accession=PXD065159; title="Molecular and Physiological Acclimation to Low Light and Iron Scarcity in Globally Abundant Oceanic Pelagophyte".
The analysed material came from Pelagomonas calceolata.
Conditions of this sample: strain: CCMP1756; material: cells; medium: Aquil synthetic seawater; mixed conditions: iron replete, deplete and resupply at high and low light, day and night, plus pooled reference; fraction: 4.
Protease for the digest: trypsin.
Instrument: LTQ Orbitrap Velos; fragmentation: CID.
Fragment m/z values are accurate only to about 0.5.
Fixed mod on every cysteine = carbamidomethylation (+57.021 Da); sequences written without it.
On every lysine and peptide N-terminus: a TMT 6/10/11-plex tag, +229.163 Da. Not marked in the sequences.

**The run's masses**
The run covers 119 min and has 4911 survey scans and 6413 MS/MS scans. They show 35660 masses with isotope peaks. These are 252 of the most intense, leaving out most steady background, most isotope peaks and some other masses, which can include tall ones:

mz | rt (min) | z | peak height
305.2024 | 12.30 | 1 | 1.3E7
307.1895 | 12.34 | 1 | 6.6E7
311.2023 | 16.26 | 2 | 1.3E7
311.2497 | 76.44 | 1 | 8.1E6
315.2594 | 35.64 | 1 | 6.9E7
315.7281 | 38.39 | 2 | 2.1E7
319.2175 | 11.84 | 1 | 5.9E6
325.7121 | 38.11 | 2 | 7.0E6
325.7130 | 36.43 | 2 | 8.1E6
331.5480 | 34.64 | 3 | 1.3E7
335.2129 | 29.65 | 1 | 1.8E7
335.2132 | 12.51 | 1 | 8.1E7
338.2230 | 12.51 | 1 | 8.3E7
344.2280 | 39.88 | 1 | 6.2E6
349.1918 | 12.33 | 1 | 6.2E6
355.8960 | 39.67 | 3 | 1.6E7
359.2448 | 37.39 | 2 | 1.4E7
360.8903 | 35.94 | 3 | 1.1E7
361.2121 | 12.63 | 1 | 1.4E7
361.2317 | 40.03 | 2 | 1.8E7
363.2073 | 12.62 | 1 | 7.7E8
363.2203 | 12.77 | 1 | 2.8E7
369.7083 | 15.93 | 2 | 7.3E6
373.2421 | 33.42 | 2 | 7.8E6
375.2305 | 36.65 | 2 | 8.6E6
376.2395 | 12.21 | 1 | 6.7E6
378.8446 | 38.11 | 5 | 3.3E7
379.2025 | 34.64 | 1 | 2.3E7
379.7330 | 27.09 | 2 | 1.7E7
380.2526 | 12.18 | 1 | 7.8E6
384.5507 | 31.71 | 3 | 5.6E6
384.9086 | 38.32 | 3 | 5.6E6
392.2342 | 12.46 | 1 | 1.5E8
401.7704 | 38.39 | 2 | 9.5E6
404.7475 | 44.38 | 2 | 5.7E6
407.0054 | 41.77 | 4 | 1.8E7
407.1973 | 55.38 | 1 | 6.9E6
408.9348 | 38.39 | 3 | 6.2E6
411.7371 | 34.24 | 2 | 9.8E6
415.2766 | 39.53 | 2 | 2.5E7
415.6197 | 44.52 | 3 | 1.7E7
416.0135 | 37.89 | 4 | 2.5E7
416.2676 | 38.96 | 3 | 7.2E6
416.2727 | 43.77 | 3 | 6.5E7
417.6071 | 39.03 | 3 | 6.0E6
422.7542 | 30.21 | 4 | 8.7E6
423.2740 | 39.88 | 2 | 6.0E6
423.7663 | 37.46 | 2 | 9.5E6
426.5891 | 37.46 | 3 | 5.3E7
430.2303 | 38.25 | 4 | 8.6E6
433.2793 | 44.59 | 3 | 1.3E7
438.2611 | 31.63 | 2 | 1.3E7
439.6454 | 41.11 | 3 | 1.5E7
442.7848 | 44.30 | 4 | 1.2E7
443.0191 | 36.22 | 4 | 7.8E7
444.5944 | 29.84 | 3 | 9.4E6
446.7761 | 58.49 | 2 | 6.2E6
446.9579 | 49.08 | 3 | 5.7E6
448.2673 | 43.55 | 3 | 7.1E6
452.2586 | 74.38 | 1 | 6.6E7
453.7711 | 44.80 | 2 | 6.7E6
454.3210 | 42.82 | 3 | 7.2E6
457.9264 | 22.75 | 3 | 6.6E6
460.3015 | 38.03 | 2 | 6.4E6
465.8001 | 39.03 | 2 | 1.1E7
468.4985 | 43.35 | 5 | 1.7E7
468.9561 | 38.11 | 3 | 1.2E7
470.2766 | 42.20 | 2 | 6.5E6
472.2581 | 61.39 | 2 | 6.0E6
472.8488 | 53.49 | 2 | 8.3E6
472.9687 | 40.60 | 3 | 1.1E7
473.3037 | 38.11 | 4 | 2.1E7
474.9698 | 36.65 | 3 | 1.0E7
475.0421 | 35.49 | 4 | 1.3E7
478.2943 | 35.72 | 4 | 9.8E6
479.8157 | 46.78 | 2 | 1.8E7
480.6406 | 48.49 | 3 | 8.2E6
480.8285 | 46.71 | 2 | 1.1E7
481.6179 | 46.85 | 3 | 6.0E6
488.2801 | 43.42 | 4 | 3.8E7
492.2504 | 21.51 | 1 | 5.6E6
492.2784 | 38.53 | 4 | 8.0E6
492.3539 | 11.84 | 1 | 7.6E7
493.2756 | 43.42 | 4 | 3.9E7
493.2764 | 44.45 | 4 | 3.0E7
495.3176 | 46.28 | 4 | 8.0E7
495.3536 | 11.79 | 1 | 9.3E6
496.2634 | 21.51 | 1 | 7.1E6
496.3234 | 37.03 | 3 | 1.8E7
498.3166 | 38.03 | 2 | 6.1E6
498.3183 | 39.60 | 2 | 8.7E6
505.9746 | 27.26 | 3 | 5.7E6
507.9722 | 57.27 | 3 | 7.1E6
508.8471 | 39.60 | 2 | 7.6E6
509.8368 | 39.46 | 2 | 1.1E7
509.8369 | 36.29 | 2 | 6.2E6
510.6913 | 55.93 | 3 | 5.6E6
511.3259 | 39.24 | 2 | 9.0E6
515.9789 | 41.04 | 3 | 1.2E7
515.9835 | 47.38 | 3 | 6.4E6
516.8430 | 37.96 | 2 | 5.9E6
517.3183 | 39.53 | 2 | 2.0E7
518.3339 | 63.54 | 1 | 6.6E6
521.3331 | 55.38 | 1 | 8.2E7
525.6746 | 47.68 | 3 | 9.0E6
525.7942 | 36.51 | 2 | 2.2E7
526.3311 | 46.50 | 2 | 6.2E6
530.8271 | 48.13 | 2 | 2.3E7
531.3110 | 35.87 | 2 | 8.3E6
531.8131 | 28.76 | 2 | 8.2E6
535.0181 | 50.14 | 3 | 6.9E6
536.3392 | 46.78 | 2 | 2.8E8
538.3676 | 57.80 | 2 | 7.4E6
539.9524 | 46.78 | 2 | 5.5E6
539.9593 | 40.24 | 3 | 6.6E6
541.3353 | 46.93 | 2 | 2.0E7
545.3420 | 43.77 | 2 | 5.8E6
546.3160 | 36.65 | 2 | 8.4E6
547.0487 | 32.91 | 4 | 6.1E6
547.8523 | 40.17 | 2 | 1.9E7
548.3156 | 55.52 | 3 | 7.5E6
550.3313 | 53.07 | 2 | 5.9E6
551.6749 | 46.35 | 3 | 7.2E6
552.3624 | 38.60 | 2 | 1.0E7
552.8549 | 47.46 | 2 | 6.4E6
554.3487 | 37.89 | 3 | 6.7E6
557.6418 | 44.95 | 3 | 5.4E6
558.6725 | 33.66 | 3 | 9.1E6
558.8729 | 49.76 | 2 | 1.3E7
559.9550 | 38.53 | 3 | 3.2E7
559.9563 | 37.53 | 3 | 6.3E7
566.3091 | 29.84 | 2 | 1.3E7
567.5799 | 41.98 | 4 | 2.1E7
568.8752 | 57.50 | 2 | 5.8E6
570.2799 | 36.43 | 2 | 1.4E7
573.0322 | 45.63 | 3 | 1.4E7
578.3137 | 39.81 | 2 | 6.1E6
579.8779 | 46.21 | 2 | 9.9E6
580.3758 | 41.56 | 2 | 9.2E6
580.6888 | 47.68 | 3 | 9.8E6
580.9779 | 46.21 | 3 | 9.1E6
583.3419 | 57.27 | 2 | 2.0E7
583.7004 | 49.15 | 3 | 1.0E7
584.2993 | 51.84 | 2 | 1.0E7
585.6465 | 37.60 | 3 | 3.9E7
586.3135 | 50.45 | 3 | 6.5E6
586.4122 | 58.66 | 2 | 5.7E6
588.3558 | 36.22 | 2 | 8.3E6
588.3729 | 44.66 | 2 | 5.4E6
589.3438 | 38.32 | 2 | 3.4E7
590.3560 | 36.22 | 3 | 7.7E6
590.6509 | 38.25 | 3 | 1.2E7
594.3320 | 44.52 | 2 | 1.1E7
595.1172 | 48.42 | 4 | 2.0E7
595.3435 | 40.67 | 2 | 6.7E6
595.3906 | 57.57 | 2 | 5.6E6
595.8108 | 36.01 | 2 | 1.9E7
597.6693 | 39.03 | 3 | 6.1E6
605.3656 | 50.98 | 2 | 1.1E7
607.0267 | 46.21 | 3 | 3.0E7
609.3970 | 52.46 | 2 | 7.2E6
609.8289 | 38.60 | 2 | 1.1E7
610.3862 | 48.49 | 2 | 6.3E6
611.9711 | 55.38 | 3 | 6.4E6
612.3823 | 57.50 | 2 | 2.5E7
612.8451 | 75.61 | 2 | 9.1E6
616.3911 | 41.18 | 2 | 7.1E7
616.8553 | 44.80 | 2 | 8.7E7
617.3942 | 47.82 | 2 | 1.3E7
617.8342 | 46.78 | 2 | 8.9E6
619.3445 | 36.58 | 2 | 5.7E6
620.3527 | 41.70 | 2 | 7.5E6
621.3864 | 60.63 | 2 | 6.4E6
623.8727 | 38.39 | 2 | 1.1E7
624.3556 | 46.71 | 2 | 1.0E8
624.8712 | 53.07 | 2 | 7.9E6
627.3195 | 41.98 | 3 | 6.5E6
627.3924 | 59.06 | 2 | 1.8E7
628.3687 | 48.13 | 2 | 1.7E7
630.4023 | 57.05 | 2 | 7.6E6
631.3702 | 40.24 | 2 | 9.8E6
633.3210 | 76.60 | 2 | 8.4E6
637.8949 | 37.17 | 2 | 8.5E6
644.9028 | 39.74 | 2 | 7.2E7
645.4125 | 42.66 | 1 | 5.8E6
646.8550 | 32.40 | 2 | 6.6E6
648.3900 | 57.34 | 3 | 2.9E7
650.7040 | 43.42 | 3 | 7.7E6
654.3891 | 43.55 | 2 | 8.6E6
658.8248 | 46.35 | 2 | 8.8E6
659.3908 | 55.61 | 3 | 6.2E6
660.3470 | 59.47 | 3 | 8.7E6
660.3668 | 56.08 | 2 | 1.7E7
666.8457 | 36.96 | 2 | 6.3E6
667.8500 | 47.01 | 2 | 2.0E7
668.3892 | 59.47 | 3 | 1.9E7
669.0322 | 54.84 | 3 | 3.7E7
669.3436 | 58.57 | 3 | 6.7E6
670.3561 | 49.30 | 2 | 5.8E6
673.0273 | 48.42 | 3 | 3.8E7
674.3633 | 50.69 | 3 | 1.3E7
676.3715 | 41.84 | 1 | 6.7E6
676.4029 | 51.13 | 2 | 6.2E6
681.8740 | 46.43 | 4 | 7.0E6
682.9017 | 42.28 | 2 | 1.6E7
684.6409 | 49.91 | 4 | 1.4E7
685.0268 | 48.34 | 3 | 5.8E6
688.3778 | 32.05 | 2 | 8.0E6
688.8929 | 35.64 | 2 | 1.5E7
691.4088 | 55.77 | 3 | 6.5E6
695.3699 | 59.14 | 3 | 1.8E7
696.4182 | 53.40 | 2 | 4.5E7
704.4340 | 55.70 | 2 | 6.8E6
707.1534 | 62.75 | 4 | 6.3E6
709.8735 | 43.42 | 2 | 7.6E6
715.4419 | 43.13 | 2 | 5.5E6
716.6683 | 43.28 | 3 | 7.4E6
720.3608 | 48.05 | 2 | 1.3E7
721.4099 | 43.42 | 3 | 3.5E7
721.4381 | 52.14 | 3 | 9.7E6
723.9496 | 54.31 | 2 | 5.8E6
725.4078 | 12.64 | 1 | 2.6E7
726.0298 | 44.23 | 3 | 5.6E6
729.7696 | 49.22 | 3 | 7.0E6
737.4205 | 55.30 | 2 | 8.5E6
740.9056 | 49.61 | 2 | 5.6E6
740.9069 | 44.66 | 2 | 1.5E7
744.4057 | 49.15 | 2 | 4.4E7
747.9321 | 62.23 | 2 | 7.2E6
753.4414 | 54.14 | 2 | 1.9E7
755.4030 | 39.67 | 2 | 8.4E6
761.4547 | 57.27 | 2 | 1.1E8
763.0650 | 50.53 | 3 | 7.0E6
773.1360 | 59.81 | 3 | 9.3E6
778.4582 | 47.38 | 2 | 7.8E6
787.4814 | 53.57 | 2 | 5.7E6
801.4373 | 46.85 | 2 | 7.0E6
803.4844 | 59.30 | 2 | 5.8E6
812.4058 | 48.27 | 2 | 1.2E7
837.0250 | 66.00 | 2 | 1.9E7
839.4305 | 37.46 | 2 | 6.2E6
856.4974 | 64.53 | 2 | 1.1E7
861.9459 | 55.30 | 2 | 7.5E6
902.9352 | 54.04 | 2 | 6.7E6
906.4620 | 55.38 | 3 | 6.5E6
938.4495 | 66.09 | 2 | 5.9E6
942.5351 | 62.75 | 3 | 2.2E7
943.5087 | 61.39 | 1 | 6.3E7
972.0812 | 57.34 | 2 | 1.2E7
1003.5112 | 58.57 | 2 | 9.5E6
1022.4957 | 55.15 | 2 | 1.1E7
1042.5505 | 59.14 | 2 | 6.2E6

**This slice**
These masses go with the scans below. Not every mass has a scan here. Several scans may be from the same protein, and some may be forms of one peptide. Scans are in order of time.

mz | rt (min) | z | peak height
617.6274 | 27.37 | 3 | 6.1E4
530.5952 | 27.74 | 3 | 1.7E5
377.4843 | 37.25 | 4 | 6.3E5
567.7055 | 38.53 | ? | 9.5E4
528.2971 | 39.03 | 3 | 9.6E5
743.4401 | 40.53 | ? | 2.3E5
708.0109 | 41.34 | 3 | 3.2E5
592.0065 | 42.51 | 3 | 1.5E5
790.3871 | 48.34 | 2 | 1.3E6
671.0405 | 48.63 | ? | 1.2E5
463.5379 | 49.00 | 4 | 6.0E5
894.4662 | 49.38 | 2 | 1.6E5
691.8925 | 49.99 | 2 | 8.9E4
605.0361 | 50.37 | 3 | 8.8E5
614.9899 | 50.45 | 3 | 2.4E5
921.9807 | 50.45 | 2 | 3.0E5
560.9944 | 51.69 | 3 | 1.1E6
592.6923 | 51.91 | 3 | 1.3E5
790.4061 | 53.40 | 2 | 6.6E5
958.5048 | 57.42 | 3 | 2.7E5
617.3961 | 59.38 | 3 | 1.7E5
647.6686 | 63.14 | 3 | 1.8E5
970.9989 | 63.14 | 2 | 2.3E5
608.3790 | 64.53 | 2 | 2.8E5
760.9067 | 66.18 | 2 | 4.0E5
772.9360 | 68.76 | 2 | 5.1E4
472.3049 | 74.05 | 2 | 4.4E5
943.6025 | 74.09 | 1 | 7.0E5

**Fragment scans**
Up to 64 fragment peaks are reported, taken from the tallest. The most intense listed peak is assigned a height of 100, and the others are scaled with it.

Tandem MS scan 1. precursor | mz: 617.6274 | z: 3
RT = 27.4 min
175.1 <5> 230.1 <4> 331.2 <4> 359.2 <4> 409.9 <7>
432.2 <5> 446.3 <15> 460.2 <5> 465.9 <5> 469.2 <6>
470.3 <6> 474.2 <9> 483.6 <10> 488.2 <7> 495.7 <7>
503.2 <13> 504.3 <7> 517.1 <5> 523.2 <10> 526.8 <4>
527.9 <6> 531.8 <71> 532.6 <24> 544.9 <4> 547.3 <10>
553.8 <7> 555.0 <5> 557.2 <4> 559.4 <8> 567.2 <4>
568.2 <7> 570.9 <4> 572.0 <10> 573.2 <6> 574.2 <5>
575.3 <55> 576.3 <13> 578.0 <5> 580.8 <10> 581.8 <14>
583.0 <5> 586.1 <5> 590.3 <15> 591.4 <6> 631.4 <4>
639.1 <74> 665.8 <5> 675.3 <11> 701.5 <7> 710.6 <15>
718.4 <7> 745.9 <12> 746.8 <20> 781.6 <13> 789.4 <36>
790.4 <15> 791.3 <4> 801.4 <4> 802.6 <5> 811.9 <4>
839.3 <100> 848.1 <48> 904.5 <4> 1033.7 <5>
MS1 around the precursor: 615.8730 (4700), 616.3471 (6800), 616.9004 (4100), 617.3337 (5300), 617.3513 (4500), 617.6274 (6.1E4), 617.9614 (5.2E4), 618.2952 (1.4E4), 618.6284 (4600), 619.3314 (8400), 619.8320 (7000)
What each peak is:
  175.1 y1 +R
  432.2 y4 +AAD
  503.2 y5 +A
  590.3 y6 +S
  718.4 y7 +Q
  789.4 y8 +A
  904.5 y9 +D
  639.1 y12^2+ +SRE
  746.8 y14^2+ +SE
  359.2 b1 +E
  446.3 b2 +S
  575.3 b3 +E
  409.9 b5^2+ +SR
  474.2 b6^2+ +E
  531.8 b7^2+ +D
  567.2 b8^2+ +A
  631.4 b9^2+ +Q
  675.3 b10^2+ +S
  710.6 b11^2+ +A
  745.9 b12^2+ +A
  781.6 b13^2+ +A
  839.3 b14^2+ +D
  801.4 b5-17
  331.2 a1
  547.3 a3
  523.2 b7-17^2+ or b7-18^2+
  576.3 b3 isotope
  591.4 y6 isotope
  790.4 y8 isotope
Suggested sequence: ESESREDAQSAAADR
Certainty: 0.99
Also possible: none

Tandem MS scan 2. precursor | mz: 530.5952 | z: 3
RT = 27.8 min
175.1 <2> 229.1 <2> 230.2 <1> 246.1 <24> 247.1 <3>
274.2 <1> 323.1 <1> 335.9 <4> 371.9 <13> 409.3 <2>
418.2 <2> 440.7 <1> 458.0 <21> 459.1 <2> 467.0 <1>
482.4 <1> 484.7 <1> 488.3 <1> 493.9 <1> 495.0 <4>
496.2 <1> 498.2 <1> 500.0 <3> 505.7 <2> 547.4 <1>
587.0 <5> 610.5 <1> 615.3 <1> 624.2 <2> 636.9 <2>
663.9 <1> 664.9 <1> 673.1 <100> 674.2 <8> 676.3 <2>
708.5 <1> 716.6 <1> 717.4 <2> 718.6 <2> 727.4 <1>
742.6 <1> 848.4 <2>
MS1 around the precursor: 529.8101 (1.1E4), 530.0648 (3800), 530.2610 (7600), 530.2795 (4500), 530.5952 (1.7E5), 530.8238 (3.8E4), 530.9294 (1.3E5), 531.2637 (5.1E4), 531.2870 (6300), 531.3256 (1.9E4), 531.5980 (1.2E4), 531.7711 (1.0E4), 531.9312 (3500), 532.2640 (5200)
What each peak is:
  246.1 y2 +AR
  676.3 y6
  848.4 y8 +GD
  371.9 b4^2+
  458.0 b6^2+ +GD
  587.0 b8^2+ +EE
  673.1 b10^2+ +GD
Suggested sequence: RLQDGDEEGDAR
Certainty: 0.98
Also possible: none

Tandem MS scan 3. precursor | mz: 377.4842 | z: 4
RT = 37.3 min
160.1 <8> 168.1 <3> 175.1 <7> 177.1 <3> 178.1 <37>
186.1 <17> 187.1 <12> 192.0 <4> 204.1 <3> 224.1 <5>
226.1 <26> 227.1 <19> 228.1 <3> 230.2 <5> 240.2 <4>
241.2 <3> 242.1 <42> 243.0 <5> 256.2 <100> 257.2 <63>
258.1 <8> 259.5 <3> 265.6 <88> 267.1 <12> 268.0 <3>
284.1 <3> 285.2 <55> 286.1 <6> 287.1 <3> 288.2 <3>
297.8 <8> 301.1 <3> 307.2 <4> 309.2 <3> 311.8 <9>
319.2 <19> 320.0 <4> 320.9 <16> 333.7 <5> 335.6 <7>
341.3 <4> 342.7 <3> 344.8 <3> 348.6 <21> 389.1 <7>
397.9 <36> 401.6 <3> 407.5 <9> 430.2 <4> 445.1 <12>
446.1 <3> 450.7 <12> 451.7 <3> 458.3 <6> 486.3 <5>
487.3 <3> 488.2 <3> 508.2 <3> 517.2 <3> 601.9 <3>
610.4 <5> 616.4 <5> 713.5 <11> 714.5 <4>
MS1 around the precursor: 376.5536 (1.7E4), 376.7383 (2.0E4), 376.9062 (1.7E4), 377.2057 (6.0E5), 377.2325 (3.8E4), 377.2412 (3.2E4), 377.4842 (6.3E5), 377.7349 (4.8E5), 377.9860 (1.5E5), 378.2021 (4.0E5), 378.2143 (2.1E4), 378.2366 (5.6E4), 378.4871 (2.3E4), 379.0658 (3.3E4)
What each peak is: nothing assigned
Suggested sequence: unidentified

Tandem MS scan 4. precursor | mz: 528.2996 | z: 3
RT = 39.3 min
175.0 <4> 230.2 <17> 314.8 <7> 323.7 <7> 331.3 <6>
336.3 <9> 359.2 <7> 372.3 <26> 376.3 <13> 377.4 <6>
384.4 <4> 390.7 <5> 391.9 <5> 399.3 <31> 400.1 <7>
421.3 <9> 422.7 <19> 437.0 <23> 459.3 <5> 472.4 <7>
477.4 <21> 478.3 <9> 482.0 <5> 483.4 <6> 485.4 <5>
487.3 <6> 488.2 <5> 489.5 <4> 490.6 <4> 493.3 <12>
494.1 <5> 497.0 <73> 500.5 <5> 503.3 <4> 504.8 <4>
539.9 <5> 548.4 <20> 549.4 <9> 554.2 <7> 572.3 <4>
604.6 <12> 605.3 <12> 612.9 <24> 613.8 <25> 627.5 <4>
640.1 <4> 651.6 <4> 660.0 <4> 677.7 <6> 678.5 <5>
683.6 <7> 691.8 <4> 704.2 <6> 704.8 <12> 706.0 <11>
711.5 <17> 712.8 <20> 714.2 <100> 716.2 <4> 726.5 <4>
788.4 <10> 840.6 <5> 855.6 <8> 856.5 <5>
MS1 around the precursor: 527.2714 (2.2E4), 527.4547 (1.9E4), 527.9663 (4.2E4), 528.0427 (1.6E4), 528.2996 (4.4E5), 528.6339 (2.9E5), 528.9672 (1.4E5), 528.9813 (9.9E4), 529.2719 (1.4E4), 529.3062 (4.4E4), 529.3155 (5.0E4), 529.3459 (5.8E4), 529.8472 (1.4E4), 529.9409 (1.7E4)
What each peak is:
  376.3 y1 +K
  477.4 y2 +T
  548.4 y3 +A
  711.5 y4 +Y
  840.6 y5 +E
  612.9 y8^2+ +LRD
  359.2 b1 +E
  472.4 b2 +L
  372.3 b4^2+ +RD
  437.0 b5^2+ +E
  604.6 b8^2+ +YAT
  331.3 a1
  549.4 y3 isotope
Suggested sequence: ELRDEYATK
Certainty: 0.99
Also possible: none

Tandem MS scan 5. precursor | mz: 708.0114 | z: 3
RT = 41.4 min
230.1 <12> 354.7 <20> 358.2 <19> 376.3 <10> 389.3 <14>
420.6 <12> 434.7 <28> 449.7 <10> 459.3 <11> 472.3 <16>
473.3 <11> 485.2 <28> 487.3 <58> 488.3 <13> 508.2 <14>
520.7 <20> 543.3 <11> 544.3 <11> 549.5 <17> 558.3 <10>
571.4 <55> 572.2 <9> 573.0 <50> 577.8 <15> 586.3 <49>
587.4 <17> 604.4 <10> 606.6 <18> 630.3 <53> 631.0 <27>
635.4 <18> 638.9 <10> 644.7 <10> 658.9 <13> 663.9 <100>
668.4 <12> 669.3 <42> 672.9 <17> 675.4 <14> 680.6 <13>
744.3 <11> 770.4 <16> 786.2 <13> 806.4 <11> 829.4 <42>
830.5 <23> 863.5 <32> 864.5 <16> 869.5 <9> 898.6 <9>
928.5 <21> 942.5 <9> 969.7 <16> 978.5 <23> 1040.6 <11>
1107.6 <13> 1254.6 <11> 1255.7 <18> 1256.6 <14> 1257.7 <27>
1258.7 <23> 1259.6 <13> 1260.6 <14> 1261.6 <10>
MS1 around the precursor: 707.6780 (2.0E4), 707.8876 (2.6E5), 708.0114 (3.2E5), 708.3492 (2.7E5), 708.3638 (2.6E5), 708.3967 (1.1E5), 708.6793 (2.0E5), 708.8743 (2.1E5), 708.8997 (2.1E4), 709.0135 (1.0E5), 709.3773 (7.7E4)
What each peak is:
  635.4 y3 +CKV
  806.4 y5 +GN
  863.5 y6 +G
  978.5 y7 +D
  1107.6 y8 +E
  1254.6 y9 +F
  472.3 b2 +NQ
  571.4 b3 +V
  354.7 b4^2+ +H
  434.7 b5^2+ +C
  508.2 b6^2+ +F
  573.0 b7^2+ +E
  630.3 b8^2+ +D
  658.9 b9^2+ +G
  744.3 b11^2+ +GN
  669.3 b13^3+ +CK
  543.3 a3
  572.2 b3 isotope
  864.5 y6 isotope
Suggested sequence: NQVHCFEDGGNCKV
Certainty: 0.99
Also possible: none

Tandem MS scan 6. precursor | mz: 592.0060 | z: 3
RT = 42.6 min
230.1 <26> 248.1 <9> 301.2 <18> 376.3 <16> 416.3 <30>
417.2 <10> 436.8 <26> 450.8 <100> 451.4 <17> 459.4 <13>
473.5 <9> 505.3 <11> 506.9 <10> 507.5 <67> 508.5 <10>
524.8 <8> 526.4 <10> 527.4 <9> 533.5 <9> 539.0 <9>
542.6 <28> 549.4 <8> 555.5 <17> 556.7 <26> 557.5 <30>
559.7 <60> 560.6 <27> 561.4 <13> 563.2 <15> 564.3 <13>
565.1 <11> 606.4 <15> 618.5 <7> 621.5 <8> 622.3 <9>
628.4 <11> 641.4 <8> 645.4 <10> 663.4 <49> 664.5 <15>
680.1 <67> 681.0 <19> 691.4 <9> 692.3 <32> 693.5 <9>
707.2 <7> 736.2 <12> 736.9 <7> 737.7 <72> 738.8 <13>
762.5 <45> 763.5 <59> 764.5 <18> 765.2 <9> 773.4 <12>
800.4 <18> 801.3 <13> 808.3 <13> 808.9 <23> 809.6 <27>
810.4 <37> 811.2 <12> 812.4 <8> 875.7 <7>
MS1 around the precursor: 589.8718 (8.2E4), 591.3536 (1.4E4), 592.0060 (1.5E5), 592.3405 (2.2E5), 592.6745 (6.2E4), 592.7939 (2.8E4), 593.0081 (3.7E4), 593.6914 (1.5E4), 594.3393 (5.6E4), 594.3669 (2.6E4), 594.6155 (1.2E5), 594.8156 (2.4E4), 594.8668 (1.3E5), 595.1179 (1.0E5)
What each peak is: nothing assigned
Suggested sequence: no peptide assigned

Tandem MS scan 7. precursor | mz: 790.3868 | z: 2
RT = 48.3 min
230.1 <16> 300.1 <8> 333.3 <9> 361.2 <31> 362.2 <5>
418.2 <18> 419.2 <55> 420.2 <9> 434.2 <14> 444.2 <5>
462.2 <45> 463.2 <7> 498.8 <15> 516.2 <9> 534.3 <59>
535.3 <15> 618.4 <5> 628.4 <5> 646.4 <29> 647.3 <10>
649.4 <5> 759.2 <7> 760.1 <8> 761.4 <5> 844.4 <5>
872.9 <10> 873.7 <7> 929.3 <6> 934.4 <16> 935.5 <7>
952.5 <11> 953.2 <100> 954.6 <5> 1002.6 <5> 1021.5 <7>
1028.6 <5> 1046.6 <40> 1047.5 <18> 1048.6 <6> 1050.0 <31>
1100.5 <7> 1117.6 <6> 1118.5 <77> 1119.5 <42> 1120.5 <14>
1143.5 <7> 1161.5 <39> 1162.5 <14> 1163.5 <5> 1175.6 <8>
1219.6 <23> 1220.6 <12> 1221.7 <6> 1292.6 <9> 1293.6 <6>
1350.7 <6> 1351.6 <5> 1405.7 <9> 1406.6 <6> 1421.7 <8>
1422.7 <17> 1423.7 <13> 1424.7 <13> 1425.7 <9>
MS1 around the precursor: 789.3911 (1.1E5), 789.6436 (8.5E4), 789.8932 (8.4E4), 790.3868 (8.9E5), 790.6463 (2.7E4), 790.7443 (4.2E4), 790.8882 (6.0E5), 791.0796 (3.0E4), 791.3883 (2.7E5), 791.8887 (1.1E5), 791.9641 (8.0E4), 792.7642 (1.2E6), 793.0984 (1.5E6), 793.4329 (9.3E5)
What each peak is:
  419.2 y3 +MLR
  534.3 y4 +D
  649.4 y5 +D
  934.4 y8 +PTS
  1021.5 y9 +S
  1118.5 y10 +P
  1219.6 y11 +T
  361.2 b1 +M
  462.2 b2 +T
  646.4 b4 +PS
  844.4 b6 +PT
  1046.6 b8 +SD
  1161.5 b9 +D
  1292.6 b10 +M
  1405.7 b11 +L
  516.2 y4-18
  1100.5 y10-18
  444.2 b2-18
  628.4 b4-18
  1028.6 b8-18
  1143.5 b9-18
  333.3 a1
  434.2 a2
  618.4 a4
  362.2 b1 isotope
  420.2 y3 isotope
  463.2 b2 isotope
  535.3 y4 isotope
  647.3 b4 isotope
  935.5 y8 isotope
  1047.5 b8 isotope
  1119.5 y10 isotope
  1162.5 b9 isotope
  1220.6 y11 isotope
  1293.6 b10 isotope
  1406.6 b11 isotope
Suggested sequence: MTPSPTSDDMLR
Certainty: 0.99
Also possible: none

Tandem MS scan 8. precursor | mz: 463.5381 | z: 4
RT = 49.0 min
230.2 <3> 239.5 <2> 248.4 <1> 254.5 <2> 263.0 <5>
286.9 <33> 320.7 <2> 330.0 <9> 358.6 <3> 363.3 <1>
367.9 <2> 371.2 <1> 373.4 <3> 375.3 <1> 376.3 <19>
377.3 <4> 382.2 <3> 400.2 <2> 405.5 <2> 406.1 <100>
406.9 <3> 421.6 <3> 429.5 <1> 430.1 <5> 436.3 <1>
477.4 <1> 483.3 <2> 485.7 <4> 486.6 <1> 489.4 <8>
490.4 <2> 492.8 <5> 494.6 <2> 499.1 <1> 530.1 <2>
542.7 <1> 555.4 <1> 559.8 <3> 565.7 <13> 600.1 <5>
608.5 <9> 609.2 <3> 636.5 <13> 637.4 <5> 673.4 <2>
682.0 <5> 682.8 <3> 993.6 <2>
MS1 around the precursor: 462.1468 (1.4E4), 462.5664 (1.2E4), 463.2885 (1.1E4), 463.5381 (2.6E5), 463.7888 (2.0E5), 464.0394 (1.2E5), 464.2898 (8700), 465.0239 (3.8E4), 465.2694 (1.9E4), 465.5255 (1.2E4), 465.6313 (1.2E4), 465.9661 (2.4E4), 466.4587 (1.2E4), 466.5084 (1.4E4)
What each peak is:
  376.3 y1 +K
  489.4 y2 +L
  636.5 y3 +F
  993.6 y6 +EID
  286.9 b3^3+ +RKD
  494.6 b4^2+ +E
  330.0 b4^3+
  608.5 b6^2+ +ID
  406.1 b6^3+
  682.0 b7^2+ +F
  377.3 y1 isotope
  490.4 y2 isotope
  637.4 y3 isotope
Suggested sequence: RKDEIDFLK
Certainty: 0.99
Also possible: none

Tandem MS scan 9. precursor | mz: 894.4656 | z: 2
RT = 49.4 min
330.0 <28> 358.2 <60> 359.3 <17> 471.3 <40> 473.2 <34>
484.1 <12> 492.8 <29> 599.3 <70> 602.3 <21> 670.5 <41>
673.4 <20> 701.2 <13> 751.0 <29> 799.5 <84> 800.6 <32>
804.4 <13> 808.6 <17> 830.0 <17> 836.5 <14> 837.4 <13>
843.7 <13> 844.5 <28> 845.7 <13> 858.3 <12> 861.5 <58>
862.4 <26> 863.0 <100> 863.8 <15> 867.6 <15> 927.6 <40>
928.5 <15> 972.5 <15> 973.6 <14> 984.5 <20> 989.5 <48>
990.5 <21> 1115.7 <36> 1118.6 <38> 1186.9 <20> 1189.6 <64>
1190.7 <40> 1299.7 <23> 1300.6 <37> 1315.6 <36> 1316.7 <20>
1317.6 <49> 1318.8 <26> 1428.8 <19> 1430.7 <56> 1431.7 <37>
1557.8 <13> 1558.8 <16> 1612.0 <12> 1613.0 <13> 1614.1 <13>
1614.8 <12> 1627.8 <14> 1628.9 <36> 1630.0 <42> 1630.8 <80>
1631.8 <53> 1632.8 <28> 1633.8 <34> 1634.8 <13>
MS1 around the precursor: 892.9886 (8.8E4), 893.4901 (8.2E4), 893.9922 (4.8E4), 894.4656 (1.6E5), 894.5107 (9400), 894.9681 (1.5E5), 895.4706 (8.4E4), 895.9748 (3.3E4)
What each peak is:
  473.2 y4
  602.3 y5 +E
  673.4 y6 +A
  804.4 y7 +M
  861.5 y8 +G
  989.5 y9 +Q
  1118.6 y10 +E
  1189.6 y11 +A
  1317.6 y12 +Q
  1430.7 y13 +L
  358.2 b1 +Q
  471.3 b2 +L
  599.3 b3 +Q
  670.5 b4 +A
  799.5 b5 +E
  927.6 b6 +Q
  984.5 b7 +G
  1115.7 b8 +M
  1315.6 b10 +AE
  1428.8 b11 +L
  844.5 y8-17
  972.5 y9-17
  1299.7 y12-18
  359.3 b1 isotope
  800.6 b5 isotope
  845.7 y8-17 isotope
  862.4 y8 isotope
  928.5 b6 isotope
  990.5 y9 isotope
  1190.7 y11 isotope
  1316.7 b10 isotope
  1318.8 y12 isotope
  1431.7 y13 isotope
Suggested sequence: QLQAEQGMAELQGR
Certainty: 0.99
Also possible: none

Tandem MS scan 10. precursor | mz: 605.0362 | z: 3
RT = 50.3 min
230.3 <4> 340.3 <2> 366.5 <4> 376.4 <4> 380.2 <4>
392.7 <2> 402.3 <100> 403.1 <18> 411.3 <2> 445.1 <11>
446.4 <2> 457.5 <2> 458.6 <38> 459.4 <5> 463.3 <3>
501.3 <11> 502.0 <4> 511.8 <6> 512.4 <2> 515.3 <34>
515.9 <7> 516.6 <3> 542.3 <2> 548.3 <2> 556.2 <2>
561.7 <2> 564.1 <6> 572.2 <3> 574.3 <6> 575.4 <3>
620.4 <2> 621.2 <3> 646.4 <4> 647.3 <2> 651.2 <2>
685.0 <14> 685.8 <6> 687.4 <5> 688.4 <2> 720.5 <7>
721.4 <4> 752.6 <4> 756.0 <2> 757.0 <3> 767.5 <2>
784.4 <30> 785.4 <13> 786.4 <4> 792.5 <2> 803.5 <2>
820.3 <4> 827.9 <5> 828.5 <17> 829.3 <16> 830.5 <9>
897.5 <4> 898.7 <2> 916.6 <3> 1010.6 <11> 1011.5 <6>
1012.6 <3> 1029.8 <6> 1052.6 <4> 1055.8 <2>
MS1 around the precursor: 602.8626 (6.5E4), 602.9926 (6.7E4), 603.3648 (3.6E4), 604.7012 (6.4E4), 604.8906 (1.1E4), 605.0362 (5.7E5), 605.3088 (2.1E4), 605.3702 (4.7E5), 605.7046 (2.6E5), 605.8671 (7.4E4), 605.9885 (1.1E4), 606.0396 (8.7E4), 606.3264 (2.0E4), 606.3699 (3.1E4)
What each peak is:
  445.1 y4
  574.3 y5 +E
  687.4 y6 +L
  784.4 y7 +P
  897.5 y8 +L
  1010.6 y9 +I
  803.5 b3 +KTD
  402.3 b3^2+
  916.6 b4 +I
  458.6 b4^2+
  515.3 b5^2+ +L
  620.4 b7^2+ +PL
  685.0 b8^2+ +E
  720.5 b9^2+ +A
  756.0 b10^2+ +A
  575.4 y5 isotope
  785.4 y7 isotope
  1011.5 y9 isotope
Suggested sequence: KTDILPLEAAQR
Certainty: 0.99
Also possible: none

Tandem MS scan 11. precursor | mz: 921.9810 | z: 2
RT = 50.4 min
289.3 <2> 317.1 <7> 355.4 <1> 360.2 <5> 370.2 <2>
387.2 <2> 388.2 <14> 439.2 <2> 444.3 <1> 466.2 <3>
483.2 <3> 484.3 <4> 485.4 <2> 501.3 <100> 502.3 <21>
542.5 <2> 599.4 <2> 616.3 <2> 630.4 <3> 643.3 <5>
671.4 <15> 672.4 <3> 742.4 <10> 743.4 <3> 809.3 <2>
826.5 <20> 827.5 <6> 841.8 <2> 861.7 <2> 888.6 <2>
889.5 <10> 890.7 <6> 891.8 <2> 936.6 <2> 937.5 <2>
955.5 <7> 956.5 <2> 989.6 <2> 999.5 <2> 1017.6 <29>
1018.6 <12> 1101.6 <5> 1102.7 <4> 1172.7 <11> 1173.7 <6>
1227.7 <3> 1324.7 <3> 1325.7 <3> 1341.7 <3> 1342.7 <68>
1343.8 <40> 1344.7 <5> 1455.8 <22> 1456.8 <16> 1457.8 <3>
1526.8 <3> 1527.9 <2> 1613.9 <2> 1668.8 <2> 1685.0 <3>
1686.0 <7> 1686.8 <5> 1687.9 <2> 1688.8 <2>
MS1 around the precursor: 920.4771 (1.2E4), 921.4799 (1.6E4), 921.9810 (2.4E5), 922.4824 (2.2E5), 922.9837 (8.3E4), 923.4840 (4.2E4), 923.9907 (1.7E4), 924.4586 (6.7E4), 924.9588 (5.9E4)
What each peak is:
  444.3 y4
  501.3 y5 +G
  616.3 y6 +D
  826.5 y8 +PL
  1101.6 y10 +FQ
  1172.7 y11 +A
  1455.8 y14 +PGE
  1526.8 y15 +A
  317.1 b1 +S
  388.2 b2 +A
  671.4 b5 +PGE
  742.4 b6 +A
  889.5 b7 +F
  1017.6 b8 +Q
  1227.7 b10 +PL
  1342.7 b11 +D
  1668.8 b15
  484.3 y5-17
  936.6 y9-18
  1341.7 y13-17
  370.2 b2-18
  999.5 b8-18
  1324.7 b11-18
  1325.7 b11-17
  289.3 a1
  360.2 a2
  643.3 a5
  989.6 a8
  502.3 y5 isotope
  672.4 b5 isotope
  743.4 b6 isotope
  827.5 y8 isotope
  890.7 b7 isotope
  1018.6 b8 isotope
  1102.7 y10 isotope
  1173.7 y11 isotope
  1343.8 b11 isotope
  1456.8 y14 isotope
  1527.9 y15 isotope
Suggested sequence: SAPGEAFQPLDGPATR
Certainty: 0.99
Also possible: none

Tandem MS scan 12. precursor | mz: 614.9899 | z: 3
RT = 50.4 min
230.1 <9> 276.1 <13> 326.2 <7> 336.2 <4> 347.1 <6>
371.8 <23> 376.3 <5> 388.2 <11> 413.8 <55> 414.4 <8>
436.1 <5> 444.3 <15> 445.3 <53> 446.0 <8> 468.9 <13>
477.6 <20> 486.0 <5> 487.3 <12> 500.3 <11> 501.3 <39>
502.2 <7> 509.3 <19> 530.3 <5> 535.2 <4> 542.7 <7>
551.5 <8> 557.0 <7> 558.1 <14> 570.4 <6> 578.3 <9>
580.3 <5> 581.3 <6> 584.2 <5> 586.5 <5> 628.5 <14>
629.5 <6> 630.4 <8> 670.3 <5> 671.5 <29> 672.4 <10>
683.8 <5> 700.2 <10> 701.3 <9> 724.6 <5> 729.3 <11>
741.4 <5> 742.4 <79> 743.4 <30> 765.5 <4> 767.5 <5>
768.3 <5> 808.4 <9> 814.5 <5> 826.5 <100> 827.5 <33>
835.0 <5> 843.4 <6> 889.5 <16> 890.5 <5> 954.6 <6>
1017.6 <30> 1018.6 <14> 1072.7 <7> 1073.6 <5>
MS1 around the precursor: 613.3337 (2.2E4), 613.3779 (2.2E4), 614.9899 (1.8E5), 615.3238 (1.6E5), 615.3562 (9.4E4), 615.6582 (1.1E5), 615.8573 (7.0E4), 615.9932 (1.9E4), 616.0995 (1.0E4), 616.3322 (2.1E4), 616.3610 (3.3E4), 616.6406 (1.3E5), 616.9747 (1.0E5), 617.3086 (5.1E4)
Same neutral mass as scan 11, in a different charge state and at about the same time. Shared peaks include scan 11's b2, b5, b6, b7, b8, y4, y5 and y8.
What each peak is:
  276.1 y2 +TR
  347.1 y3 +A
  444.3 y4 +P
  501.3 y5 +G
  729.3 y7 +LD
  826.5 y8 +P
  413.8 y8^2+
  954.6 y9 +Q
  477.6 y9^2+
  551.5 y10^2+ +F
  388.2 b2 +SA
  671.5 b5 +PGE
  742.4 b6 +A
  371.8 b6^2+
  889.5 b7 +F
  445.3 b7^2+
  1017.6 b8 +Q
  509.3 b8^2+
  558.1 b9^2+ +P
  835.0 b15^2+
  468.9 y9-18^2+
  500.3 b8-18^2+
  502.2 y5 isotope
  672.4 b5 isotope
  743.4 b6 isotope
  827.5 y8 isotope
  890.5 b7 isotope
  1018.6 b8 isotope
Suggested sequence: SAPGEAFQPLDGPATR
Certainty: 0.99
Also possible: none

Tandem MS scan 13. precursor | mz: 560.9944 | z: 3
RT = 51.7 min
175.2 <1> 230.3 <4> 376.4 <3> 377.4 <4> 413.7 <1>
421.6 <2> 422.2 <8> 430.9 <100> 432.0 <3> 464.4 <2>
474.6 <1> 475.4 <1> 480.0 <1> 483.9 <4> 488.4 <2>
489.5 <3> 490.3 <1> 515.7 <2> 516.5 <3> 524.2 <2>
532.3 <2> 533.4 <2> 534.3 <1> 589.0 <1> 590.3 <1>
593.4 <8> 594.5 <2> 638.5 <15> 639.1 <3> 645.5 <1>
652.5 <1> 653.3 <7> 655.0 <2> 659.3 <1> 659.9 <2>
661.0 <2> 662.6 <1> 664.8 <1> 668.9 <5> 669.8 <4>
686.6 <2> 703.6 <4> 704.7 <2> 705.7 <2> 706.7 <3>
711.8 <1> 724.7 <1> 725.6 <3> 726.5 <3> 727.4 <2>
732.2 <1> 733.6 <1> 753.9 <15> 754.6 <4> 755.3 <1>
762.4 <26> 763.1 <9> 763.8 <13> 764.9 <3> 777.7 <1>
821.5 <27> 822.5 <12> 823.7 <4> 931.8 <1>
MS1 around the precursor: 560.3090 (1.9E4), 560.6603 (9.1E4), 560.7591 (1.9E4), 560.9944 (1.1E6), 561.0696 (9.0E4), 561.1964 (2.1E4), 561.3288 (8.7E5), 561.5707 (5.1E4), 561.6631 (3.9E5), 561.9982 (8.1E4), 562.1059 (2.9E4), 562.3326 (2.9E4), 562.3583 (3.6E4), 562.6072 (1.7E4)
What each peak is:
  430.9 y6^2+
  488.4 y7^2+ +D
  653.3 y10^2+ +SEL
  377.4 b1 +F
  593.4 b3 +SE
  821.5 b5 +LD
  668.9 b8^2+ +ASK
  725.6 b9^2+ +L
  753.9 b10^2+ +G
  594.5 b3 isotope
  822.5 b5 isotope
Suggested sequence: FSELDASKLGR
Certainty: 0.99
Also possible: none

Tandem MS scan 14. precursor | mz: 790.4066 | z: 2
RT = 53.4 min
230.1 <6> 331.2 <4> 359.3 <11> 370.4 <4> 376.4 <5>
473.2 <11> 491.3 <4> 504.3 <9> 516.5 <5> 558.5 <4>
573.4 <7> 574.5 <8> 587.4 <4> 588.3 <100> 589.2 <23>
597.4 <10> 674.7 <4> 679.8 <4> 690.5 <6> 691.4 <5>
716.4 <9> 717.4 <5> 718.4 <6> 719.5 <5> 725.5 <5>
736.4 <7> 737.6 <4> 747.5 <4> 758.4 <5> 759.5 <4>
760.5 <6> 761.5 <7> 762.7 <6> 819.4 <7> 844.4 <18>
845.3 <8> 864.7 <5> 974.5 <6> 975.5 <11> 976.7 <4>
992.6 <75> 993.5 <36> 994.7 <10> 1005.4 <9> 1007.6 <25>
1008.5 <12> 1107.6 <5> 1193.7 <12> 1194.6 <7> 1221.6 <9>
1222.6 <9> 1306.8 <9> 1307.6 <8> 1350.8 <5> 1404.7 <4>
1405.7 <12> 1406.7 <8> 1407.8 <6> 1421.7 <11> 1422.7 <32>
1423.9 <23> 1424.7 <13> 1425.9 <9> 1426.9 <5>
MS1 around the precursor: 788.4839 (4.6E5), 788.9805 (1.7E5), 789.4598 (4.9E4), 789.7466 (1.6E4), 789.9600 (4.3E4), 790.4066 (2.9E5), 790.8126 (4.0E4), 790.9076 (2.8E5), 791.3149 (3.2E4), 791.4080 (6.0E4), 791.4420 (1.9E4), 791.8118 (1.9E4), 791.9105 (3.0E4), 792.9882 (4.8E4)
What each peak is:
  573.4 y4
  736.4 y5 +Y
  992.6 y7 +QQ
  1107.6 y8 +D
  1221.6 y9 +N
  359.3 b1 +E
  473.2 b2 +N
  588.3 b3 +D
  716.4 b4 +Q
  844.4 b5 +Q
  1007.6 b6 +Y
  1193.7 b7 +W
  1306.8 b8 +I
  1405.7 b9 +V
  718.4 y5-18
  974.5 y7-18
  975.5 y7-17
  331.2 a1
  589.2 b3 isotope
  845.3 b5 isotope
  976.7 y7-17 isotope
  993.5 y7 isotope
  1008.5 b6 isotope
  1194.6 b7 isotope
  1307.6 b8 isotope
  1406.7 b9 isotope
Suggested sequence: ENDQQYWIVR
Certainty: 0.99
Also possible: none

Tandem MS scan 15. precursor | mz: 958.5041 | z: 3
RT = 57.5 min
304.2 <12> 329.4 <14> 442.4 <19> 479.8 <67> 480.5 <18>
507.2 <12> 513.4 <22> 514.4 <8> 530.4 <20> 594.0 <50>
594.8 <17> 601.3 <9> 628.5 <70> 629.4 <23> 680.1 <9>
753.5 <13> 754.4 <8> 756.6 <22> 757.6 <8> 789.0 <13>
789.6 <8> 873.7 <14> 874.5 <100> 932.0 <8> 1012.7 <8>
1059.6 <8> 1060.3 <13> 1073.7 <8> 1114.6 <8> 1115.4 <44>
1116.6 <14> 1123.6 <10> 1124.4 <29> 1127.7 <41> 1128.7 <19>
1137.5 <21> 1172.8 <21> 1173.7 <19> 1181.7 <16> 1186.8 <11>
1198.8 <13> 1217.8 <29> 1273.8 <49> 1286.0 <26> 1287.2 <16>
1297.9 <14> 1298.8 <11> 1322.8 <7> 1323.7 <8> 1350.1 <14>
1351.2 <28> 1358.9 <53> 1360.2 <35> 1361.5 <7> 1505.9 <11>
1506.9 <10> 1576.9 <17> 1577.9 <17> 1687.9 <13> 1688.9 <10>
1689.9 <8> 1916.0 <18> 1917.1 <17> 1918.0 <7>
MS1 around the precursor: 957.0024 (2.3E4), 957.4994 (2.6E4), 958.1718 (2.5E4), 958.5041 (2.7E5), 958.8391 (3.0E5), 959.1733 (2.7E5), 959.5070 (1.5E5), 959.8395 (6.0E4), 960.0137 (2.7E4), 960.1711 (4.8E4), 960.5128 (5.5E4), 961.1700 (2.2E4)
What each peak is:
  304.2 y2 +ER
  530.4 y4 +PE
  601.3 y5 +A
  479.8 y6^2+ +K
  1073.7 y7 +D
  1186.8 y8 +I
  594.0 y8^2+
  1358.9 y10 +GD
  680.1 y10^2+
  1505.9 y11 +F
  753.5 y11^2+
  1576.9 y12 +A
  789.0 y12^2+
  1059.6 y18^2+
  1123.6 y19^2+ +Q
  329.4 b1 +V
  442.4 b2 +L
  513.4 b3 +A
  628.5 b4 +D
  756.6 b5 +Q
  1012.7 b8 +GQA
  1127.7 b9 +D
  1198.8 b10 +A
  1297.9 b11 +V
  1687.9 b15
  1916.0 b17 +ID
  1137.5 b18^2+ +K
  1172.8 b19^2+ +A
  1286.0 b21^2+ +PE
  1350.1 b22^2+ +E
  1114.6 y19-18^2+
  514.4 b3 isotope
  629.4 b4 isotope
  757.6 b5 isotope
  1128.7 b9 isotope
  1298.8 b11 isotope
  1506.9 y11 isotope
  1577.9 y12 isotope
  1688.9 b15 isotope
  1917.1 b17 isotope
Suggested sequence: VLADQGQADAVAFGDIDKAPEER
Certainty: 0.99
Also possible: none

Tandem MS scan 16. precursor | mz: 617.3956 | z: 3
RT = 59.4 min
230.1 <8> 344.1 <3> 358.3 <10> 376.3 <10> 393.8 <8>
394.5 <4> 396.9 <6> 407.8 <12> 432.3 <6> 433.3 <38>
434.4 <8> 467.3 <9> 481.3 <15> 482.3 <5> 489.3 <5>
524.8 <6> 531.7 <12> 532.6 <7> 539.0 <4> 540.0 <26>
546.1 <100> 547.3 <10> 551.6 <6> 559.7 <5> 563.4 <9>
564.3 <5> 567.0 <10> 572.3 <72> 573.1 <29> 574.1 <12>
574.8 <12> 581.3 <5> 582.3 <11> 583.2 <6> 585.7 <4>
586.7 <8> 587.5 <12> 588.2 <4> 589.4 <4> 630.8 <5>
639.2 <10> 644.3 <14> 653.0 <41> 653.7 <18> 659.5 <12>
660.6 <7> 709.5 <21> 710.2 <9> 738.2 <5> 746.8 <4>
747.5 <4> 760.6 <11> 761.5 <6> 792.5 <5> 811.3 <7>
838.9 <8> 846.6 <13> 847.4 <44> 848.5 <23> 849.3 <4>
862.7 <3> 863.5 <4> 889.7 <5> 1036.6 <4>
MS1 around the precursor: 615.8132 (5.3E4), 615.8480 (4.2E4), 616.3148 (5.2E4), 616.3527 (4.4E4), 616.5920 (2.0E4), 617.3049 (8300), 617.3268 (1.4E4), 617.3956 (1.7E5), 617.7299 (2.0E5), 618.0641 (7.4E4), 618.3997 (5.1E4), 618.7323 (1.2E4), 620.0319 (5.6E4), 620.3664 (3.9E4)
What each peak is:
  376.3 y1 +K
  433.3 y2 +G
  659.5 y4 +LI
  760.6 y5 +T
  889.7 y6 +E
  1036.6 y7 +F
  407.8 b3^2+ +QKV
  481.3 b4^2+ +F
  546.1 b5^2+ +E
  653.0 b7^2+ +TL
  709.5 b8^2+ +I
  587.5 b6-18^2+
  358.3 b1 or y1-18
  434.4 y2 isotope
  761.5 y5 isotope
Suggested sequence: QKVFETLIGK
Certainty: 0.99
Also possible: none

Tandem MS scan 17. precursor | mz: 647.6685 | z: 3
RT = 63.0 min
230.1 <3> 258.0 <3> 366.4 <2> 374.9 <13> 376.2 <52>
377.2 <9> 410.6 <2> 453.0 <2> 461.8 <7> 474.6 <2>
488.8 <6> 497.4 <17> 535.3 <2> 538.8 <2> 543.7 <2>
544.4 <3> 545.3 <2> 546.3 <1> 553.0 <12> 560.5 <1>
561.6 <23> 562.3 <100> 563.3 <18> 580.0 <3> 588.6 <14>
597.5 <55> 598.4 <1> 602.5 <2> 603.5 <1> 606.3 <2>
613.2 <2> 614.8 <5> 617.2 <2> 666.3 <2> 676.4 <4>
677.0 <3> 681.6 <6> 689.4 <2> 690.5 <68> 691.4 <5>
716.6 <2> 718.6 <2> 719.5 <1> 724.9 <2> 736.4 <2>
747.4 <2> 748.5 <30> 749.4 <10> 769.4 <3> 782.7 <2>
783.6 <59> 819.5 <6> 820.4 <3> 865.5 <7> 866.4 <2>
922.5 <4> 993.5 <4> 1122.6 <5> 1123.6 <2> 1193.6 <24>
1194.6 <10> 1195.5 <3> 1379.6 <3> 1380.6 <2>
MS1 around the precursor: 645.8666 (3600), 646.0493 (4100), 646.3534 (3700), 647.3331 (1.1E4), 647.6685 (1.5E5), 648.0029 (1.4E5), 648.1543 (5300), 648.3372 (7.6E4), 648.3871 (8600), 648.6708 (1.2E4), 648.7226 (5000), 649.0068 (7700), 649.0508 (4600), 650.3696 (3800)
What each peak is:
  376.2 y1 +K
  562.3 y2 +W
  748.5 y3 +W
  374.9 y3^2+
  819.5 y4 +A
  736.4 b5
  865.5 b6 +E
  922.5 b7 +G
  461.8 b7^2+
  993.5 b8 +A
  497.4 b8^2+
  1122.6 b9 +E
  561.6 b9^2+
  1193.6 b10 +A
  597.5 b10^2+
  1379.6 b11 +W
  690.5 b11^2+
  783.6 b12^2+ +W
  544.4 y2-18
  553.0 b9-18^2+
  588.6 b10-18^2+
  563.3 y2 isotope
  749.4 y3 isotope
  820.4 y4 isotope
  866.4 b6 isotope
  1123.6 b9 isotope
  1194.6 b10 isotope
  1380.6 b11 isotope
Suggested sequence: FGTNSEGAEAWWK
Certainty: 0.99
Also possible: none

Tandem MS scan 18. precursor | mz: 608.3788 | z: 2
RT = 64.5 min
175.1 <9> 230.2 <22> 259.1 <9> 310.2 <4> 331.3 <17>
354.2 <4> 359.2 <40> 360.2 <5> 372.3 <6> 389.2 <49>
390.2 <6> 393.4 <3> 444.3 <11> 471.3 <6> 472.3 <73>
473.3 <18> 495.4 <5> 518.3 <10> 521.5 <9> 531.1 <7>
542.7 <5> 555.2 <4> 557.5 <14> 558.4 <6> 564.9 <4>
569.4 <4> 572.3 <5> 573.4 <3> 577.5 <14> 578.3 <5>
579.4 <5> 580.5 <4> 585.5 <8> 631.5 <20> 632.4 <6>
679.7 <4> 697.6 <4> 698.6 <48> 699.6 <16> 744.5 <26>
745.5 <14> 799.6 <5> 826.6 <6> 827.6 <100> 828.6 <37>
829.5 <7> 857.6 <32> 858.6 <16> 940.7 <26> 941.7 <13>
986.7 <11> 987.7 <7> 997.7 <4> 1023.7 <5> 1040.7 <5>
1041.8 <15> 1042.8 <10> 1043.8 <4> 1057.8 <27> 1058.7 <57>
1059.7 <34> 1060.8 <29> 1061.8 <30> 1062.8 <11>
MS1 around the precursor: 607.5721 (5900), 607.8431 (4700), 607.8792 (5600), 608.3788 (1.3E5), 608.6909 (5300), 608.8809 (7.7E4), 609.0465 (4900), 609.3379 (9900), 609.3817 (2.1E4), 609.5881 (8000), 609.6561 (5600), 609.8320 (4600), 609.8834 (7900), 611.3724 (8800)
What each peak is:
  175.1 y1 +R
  389.2 y3 +LT
  518.3 y4 +E
  631.5 y5 +L
  744.5 y6 +I
  857.6 y7 +L
  359.2 b1 +E
  472.3 b2 +L
  585.5 b3 +I
  698.6 b4 +L
  827.6 b5 +E
  940.7 b6 +L
  1041.8 b7 +T
  259.1 y2-17
  372.3 y3-17
  1023.7 b7-18
  331.3 a1
  444.3 a2
  557.5 a3
  799.6 a5
  360.2 b1 isotope
  390.2 y3 isotope
  473.3 b2 isotope
  632.4 y5 isotope
  699.6 b4 isotope
  745.5 y6 isotope
  828.6 b5 isotope
  858.6 y7 isotope
  941.7 b6 isotope
  1042.8 b7 isotope
Suggested sequence: ELILELTR
Certainty: 0.99
Also possible: none

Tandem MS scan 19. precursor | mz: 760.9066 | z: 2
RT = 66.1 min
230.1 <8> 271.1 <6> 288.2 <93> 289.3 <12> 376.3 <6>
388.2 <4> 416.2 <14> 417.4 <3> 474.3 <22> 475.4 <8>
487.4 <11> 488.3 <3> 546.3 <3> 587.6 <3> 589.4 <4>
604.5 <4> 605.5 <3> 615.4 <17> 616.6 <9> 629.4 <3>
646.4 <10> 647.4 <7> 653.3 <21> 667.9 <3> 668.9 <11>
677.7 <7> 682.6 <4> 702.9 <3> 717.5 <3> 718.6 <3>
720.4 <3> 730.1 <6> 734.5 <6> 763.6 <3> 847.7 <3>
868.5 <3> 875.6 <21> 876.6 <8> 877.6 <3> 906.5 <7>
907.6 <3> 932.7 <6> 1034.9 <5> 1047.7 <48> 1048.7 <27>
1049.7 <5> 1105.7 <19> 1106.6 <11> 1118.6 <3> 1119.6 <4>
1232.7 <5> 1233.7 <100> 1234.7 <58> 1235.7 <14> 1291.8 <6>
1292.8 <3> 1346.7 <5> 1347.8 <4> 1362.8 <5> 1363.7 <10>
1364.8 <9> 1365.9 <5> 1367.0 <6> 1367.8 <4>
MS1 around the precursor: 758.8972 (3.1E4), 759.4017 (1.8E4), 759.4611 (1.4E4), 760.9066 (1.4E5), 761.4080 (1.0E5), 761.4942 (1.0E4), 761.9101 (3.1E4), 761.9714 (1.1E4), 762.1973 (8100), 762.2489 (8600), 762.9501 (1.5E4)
What each peak is:
  288.2 y2 +LR
  474.3 y4 +AD
  589.4 y5 +D
  646.4 y6 +G
  906.5 y8 +FI
  1105.7 y10 +AQ
  416.2 b1 +W
  487.4 b2 +A
  615.4 b3 +Q
  875.6 b5 +FI
  932.7 b6 +G
  1047.7 b7 +D
  1118.6 b8 +A
  1233.7 b9 +D
  1346.7 b10 +L
  629.4 y6-17
  734.5 a4
  417.4 b1 isotope
  475.4 y4 isotope
  488.3 b2 isotope
  876.6 b5 isotope
  907.6 y8 isotope
  1048.7 b7 isotope
  1106.6 y10 isotope
  1234.7 b9 isotope
  1347.8 b10 isotope
Suggested sequence: WAQFIGDADLR
Certainty: 0.99
Also possible: none

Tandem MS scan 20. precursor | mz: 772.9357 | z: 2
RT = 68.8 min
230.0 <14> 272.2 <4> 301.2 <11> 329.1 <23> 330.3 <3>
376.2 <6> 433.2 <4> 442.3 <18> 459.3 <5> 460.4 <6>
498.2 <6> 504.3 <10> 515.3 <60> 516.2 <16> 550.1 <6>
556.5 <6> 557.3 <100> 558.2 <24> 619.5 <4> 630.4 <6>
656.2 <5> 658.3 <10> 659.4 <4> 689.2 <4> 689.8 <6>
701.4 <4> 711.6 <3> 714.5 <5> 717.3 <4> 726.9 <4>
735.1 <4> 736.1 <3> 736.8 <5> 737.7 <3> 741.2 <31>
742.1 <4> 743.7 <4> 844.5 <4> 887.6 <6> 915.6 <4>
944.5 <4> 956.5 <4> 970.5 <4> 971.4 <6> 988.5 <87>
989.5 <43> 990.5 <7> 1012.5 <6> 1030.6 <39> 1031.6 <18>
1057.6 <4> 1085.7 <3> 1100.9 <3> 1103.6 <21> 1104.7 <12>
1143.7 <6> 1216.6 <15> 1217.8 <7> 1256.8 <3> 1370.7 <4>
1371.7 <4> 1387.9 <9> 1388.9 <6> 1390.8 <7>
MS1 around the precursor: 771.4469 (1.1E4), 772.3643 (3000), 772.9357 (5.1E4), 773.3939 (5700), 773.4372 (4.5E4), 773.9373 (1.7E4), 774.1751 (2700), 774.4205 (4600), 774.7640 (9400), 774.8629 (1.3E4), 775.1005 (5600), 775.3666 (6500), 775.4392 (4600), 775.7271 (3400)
What each peak is:
  515.3 y4
  701.4 y6 +AD
  988.5 y8 +TW
  1103.6 y9 +N(+0.98)
  1216.6 y10 +I
  329.1 b1 +V
  442.3 b2 +I
  557.3 b3 +N(+0.98)
  658.3 b4 +T
  844.5 b5 +W
  915.6 b6 +A
  1030.6 b7 +D
  1143.7 b8 +I
  1256.8 b9 +L
  1370.7 b10 +N
  498.2 y4-17
  970.5 y8-18
  971.4 y8-17
  1012.5 b7-18
  301.2 a1
  516.2 y4 isotope
  558.2 b3 isotope
  659.4 b4 isotope
  989.5 y8 isotope
  1031.6 b7 isotope
  1104.7 y9 isotope
  1217.8 y10 isotope
  1371.7 b10 isotope
Suggested sequence: VIN(+0.98)TWADILNR
Certainty: 0.99
Also possible: none

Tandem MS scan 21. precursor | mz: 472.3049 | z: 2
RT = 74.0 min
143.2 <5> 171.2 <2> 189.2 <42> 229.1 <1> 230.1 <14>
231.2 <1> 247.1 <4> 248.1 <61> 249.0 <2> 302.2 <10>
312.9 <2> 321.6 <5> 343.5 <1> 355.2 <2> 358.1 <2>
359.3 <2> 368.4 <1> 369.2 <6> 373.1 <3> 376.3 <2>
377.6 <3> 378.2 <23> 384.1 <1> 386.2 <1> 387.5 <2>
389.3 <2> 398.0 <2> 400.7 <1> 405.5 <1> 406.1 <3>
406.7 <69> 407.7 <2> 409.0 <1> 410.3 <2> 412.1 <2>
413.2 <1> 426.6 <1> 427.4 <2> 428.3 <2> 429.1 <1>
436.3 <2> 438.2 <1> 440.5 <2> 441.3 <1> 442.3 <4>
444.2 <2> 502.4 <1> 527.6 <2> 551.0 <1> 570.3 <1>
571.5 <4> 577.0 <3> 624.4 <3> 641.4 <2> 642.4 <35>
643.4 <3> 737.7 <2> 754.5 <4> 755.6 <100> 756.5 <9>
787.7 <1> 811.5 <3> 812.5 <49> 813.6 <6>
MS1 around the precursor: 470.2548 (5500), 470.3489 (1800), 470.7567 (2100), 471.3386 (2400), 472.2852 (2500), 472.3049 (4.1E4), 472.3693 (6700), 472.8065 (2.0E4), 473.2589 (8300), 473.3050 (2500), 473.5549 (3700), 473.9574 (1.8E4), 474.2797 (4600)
What each peak is:
  189.2 y2 +GL
  302.2 y3 +L
  373.1 y4 +A
  442.3 b2 +LV
  571.5 b3 +E
  642.4 b4 +A
  755.6 b5 +L
  812.5 b6 +G
  624.4 b4-18
  643.4 b4 isotope
  756.5 b5 isotope
  813.6 b6 isotope
Suggested sequence: LVEALGL
Certainty: 0.99
Also possible: none

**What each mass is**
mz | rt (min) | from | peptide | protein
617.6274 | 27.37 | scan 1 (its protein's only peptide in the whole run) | ESESREDAQSAAADR | Uncharacterized protein (A0A8J2S5S3) (rests on one peptide)
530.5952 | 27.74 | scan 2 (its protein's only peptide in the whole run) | RLQDGDEEGDAR | Ubiquitin-like domain-containing protein (A0A8J2SXF5) (rests on one peptide)
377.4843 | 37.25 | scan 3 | unlabelled | -
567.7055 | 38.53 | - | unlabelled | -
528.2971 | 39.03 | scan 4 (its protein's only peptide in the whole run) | ELRDEYATK | Amidohydrolase 3 domain-containing protein (A0A8J2SNN8) (rests on one peptide)
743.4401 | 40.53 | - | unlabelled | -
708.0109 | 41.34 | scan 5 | NQVHCFEDGGNCKV | Peptidase C1A papain C-terminal domain-containing protein (A0A7S4A6E7)
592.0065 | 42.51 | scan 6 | unlabelled | -
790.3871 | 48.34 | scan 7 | MTPSPTSDDMLR | Plastid lipid-associated protein/fibrillin conserved domain-containing protein (A0A8J2SJN0)
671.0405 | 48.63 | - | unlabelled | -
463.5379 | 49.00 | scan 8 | RKDEIDFLK | Dynein light chain (A0A8J2S909)
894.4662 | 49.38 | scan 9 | QLQAEQGMAELQGR | Dynein light chain (A0A8J2S909)
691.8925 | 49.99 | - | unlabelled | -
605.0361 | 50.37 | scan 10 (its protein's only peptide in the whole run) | KTDILPLEAAQR | PseI/NeuA/B-like domain-containing protein (A0A6S8TKI6) (rests on one peptide)
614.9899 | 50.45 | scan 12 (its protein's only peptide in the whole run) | SAPGEAFQPLDGPATR | Uncharacterized protein (A0A7S3ZPK2) (rests on one peptide)
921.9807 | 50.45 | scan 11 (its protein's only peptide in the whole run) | SAPGEAFQPLDGPATR | Uncharacterized protein (A0A7S3ZPK2) (rests on one peptide)
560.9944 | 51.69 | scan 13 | FSELDASKLGR | T-complex protein 1 subunit epsilon (A0A7S4E7P5)
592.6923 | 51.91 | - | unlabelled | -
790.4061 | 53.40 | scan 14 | ENDQQYWIVR | Peptidase C1A papain C-terminal domain-containing protein (A0A7S4A6E7)
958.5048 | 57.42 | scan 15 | VLADQGQADAVAFGDIDKAPEER | Elongation factor Tu (A0A8J2WR56)
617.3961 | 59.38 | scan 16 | QKVFETLIGK | T-complex protein 1 subunit epsilon (A0A7S4E7P5)
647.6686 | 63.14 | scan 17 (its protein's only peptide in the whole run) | FGTNSEGAEAWWK | Uncharacterized protein (A0A8J2SDF8) (rests on one peptide)
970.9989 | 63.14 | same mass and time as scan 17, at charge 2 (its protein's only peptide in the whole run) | FGTNSEGAEAWWK | Uncharacterized protein (A0A8J2SDF8) (rests on one peptide)
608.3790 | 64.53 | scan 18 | ELILELTR | Plastid lipid-associated protein/fibrillin conserved domain-containing protein (A0A8J2SJN0)
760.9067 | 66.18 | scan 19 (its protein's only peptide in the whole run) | WAQFIGDADLR | Radical SAM core domain-containing protein (A0A6S8URX7) (rests on one peptide)
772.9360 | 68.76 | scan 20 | VIN(+0.98)TWADILNR | psbA
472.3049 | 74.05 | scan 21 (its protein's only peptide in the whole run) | LVEALGL | SAP domain-containing protein (A0A8J2S5B4) (rests on one peptide)
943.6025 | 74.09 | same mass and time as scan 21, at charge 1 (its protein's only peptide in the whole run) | LVEALGL | SAP domain-containing protein (A0A8J2S5B4) (rests on one peptide)

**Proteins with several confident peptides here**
- Scans 5 and 14: 2 peptides of Peptidase C1A papain C-terminal domain-containing protein (PCAL00307_LOCUS20620, A0A7S4A6E7). These scans cover residues 264-273 and 314-327 of its 361 residues.
- Scans 7 and 18: 2 peptides of Plastid lipid-associated protein/fibrillin conserved domain-containing protein (PECAL_2P07800, A0A8J2SJN0). These scans cover residues 109-116 and 151-162 of its 188 residues.
- Scans 8 and 9: 2 peptides of Dynein light chain (PECAL_1P30270, A0A8J2S909). These scans cover residues 155-168 and 208-216 of its 234 residues.
- Scans 13 and 16: 2 peptides of T-complex protein 1 subunit epsilon (PCAL00307_LOCUS11434, A0A7S4E7P5). These scans cover residues 344-354 and 503-512 of its 539 residues.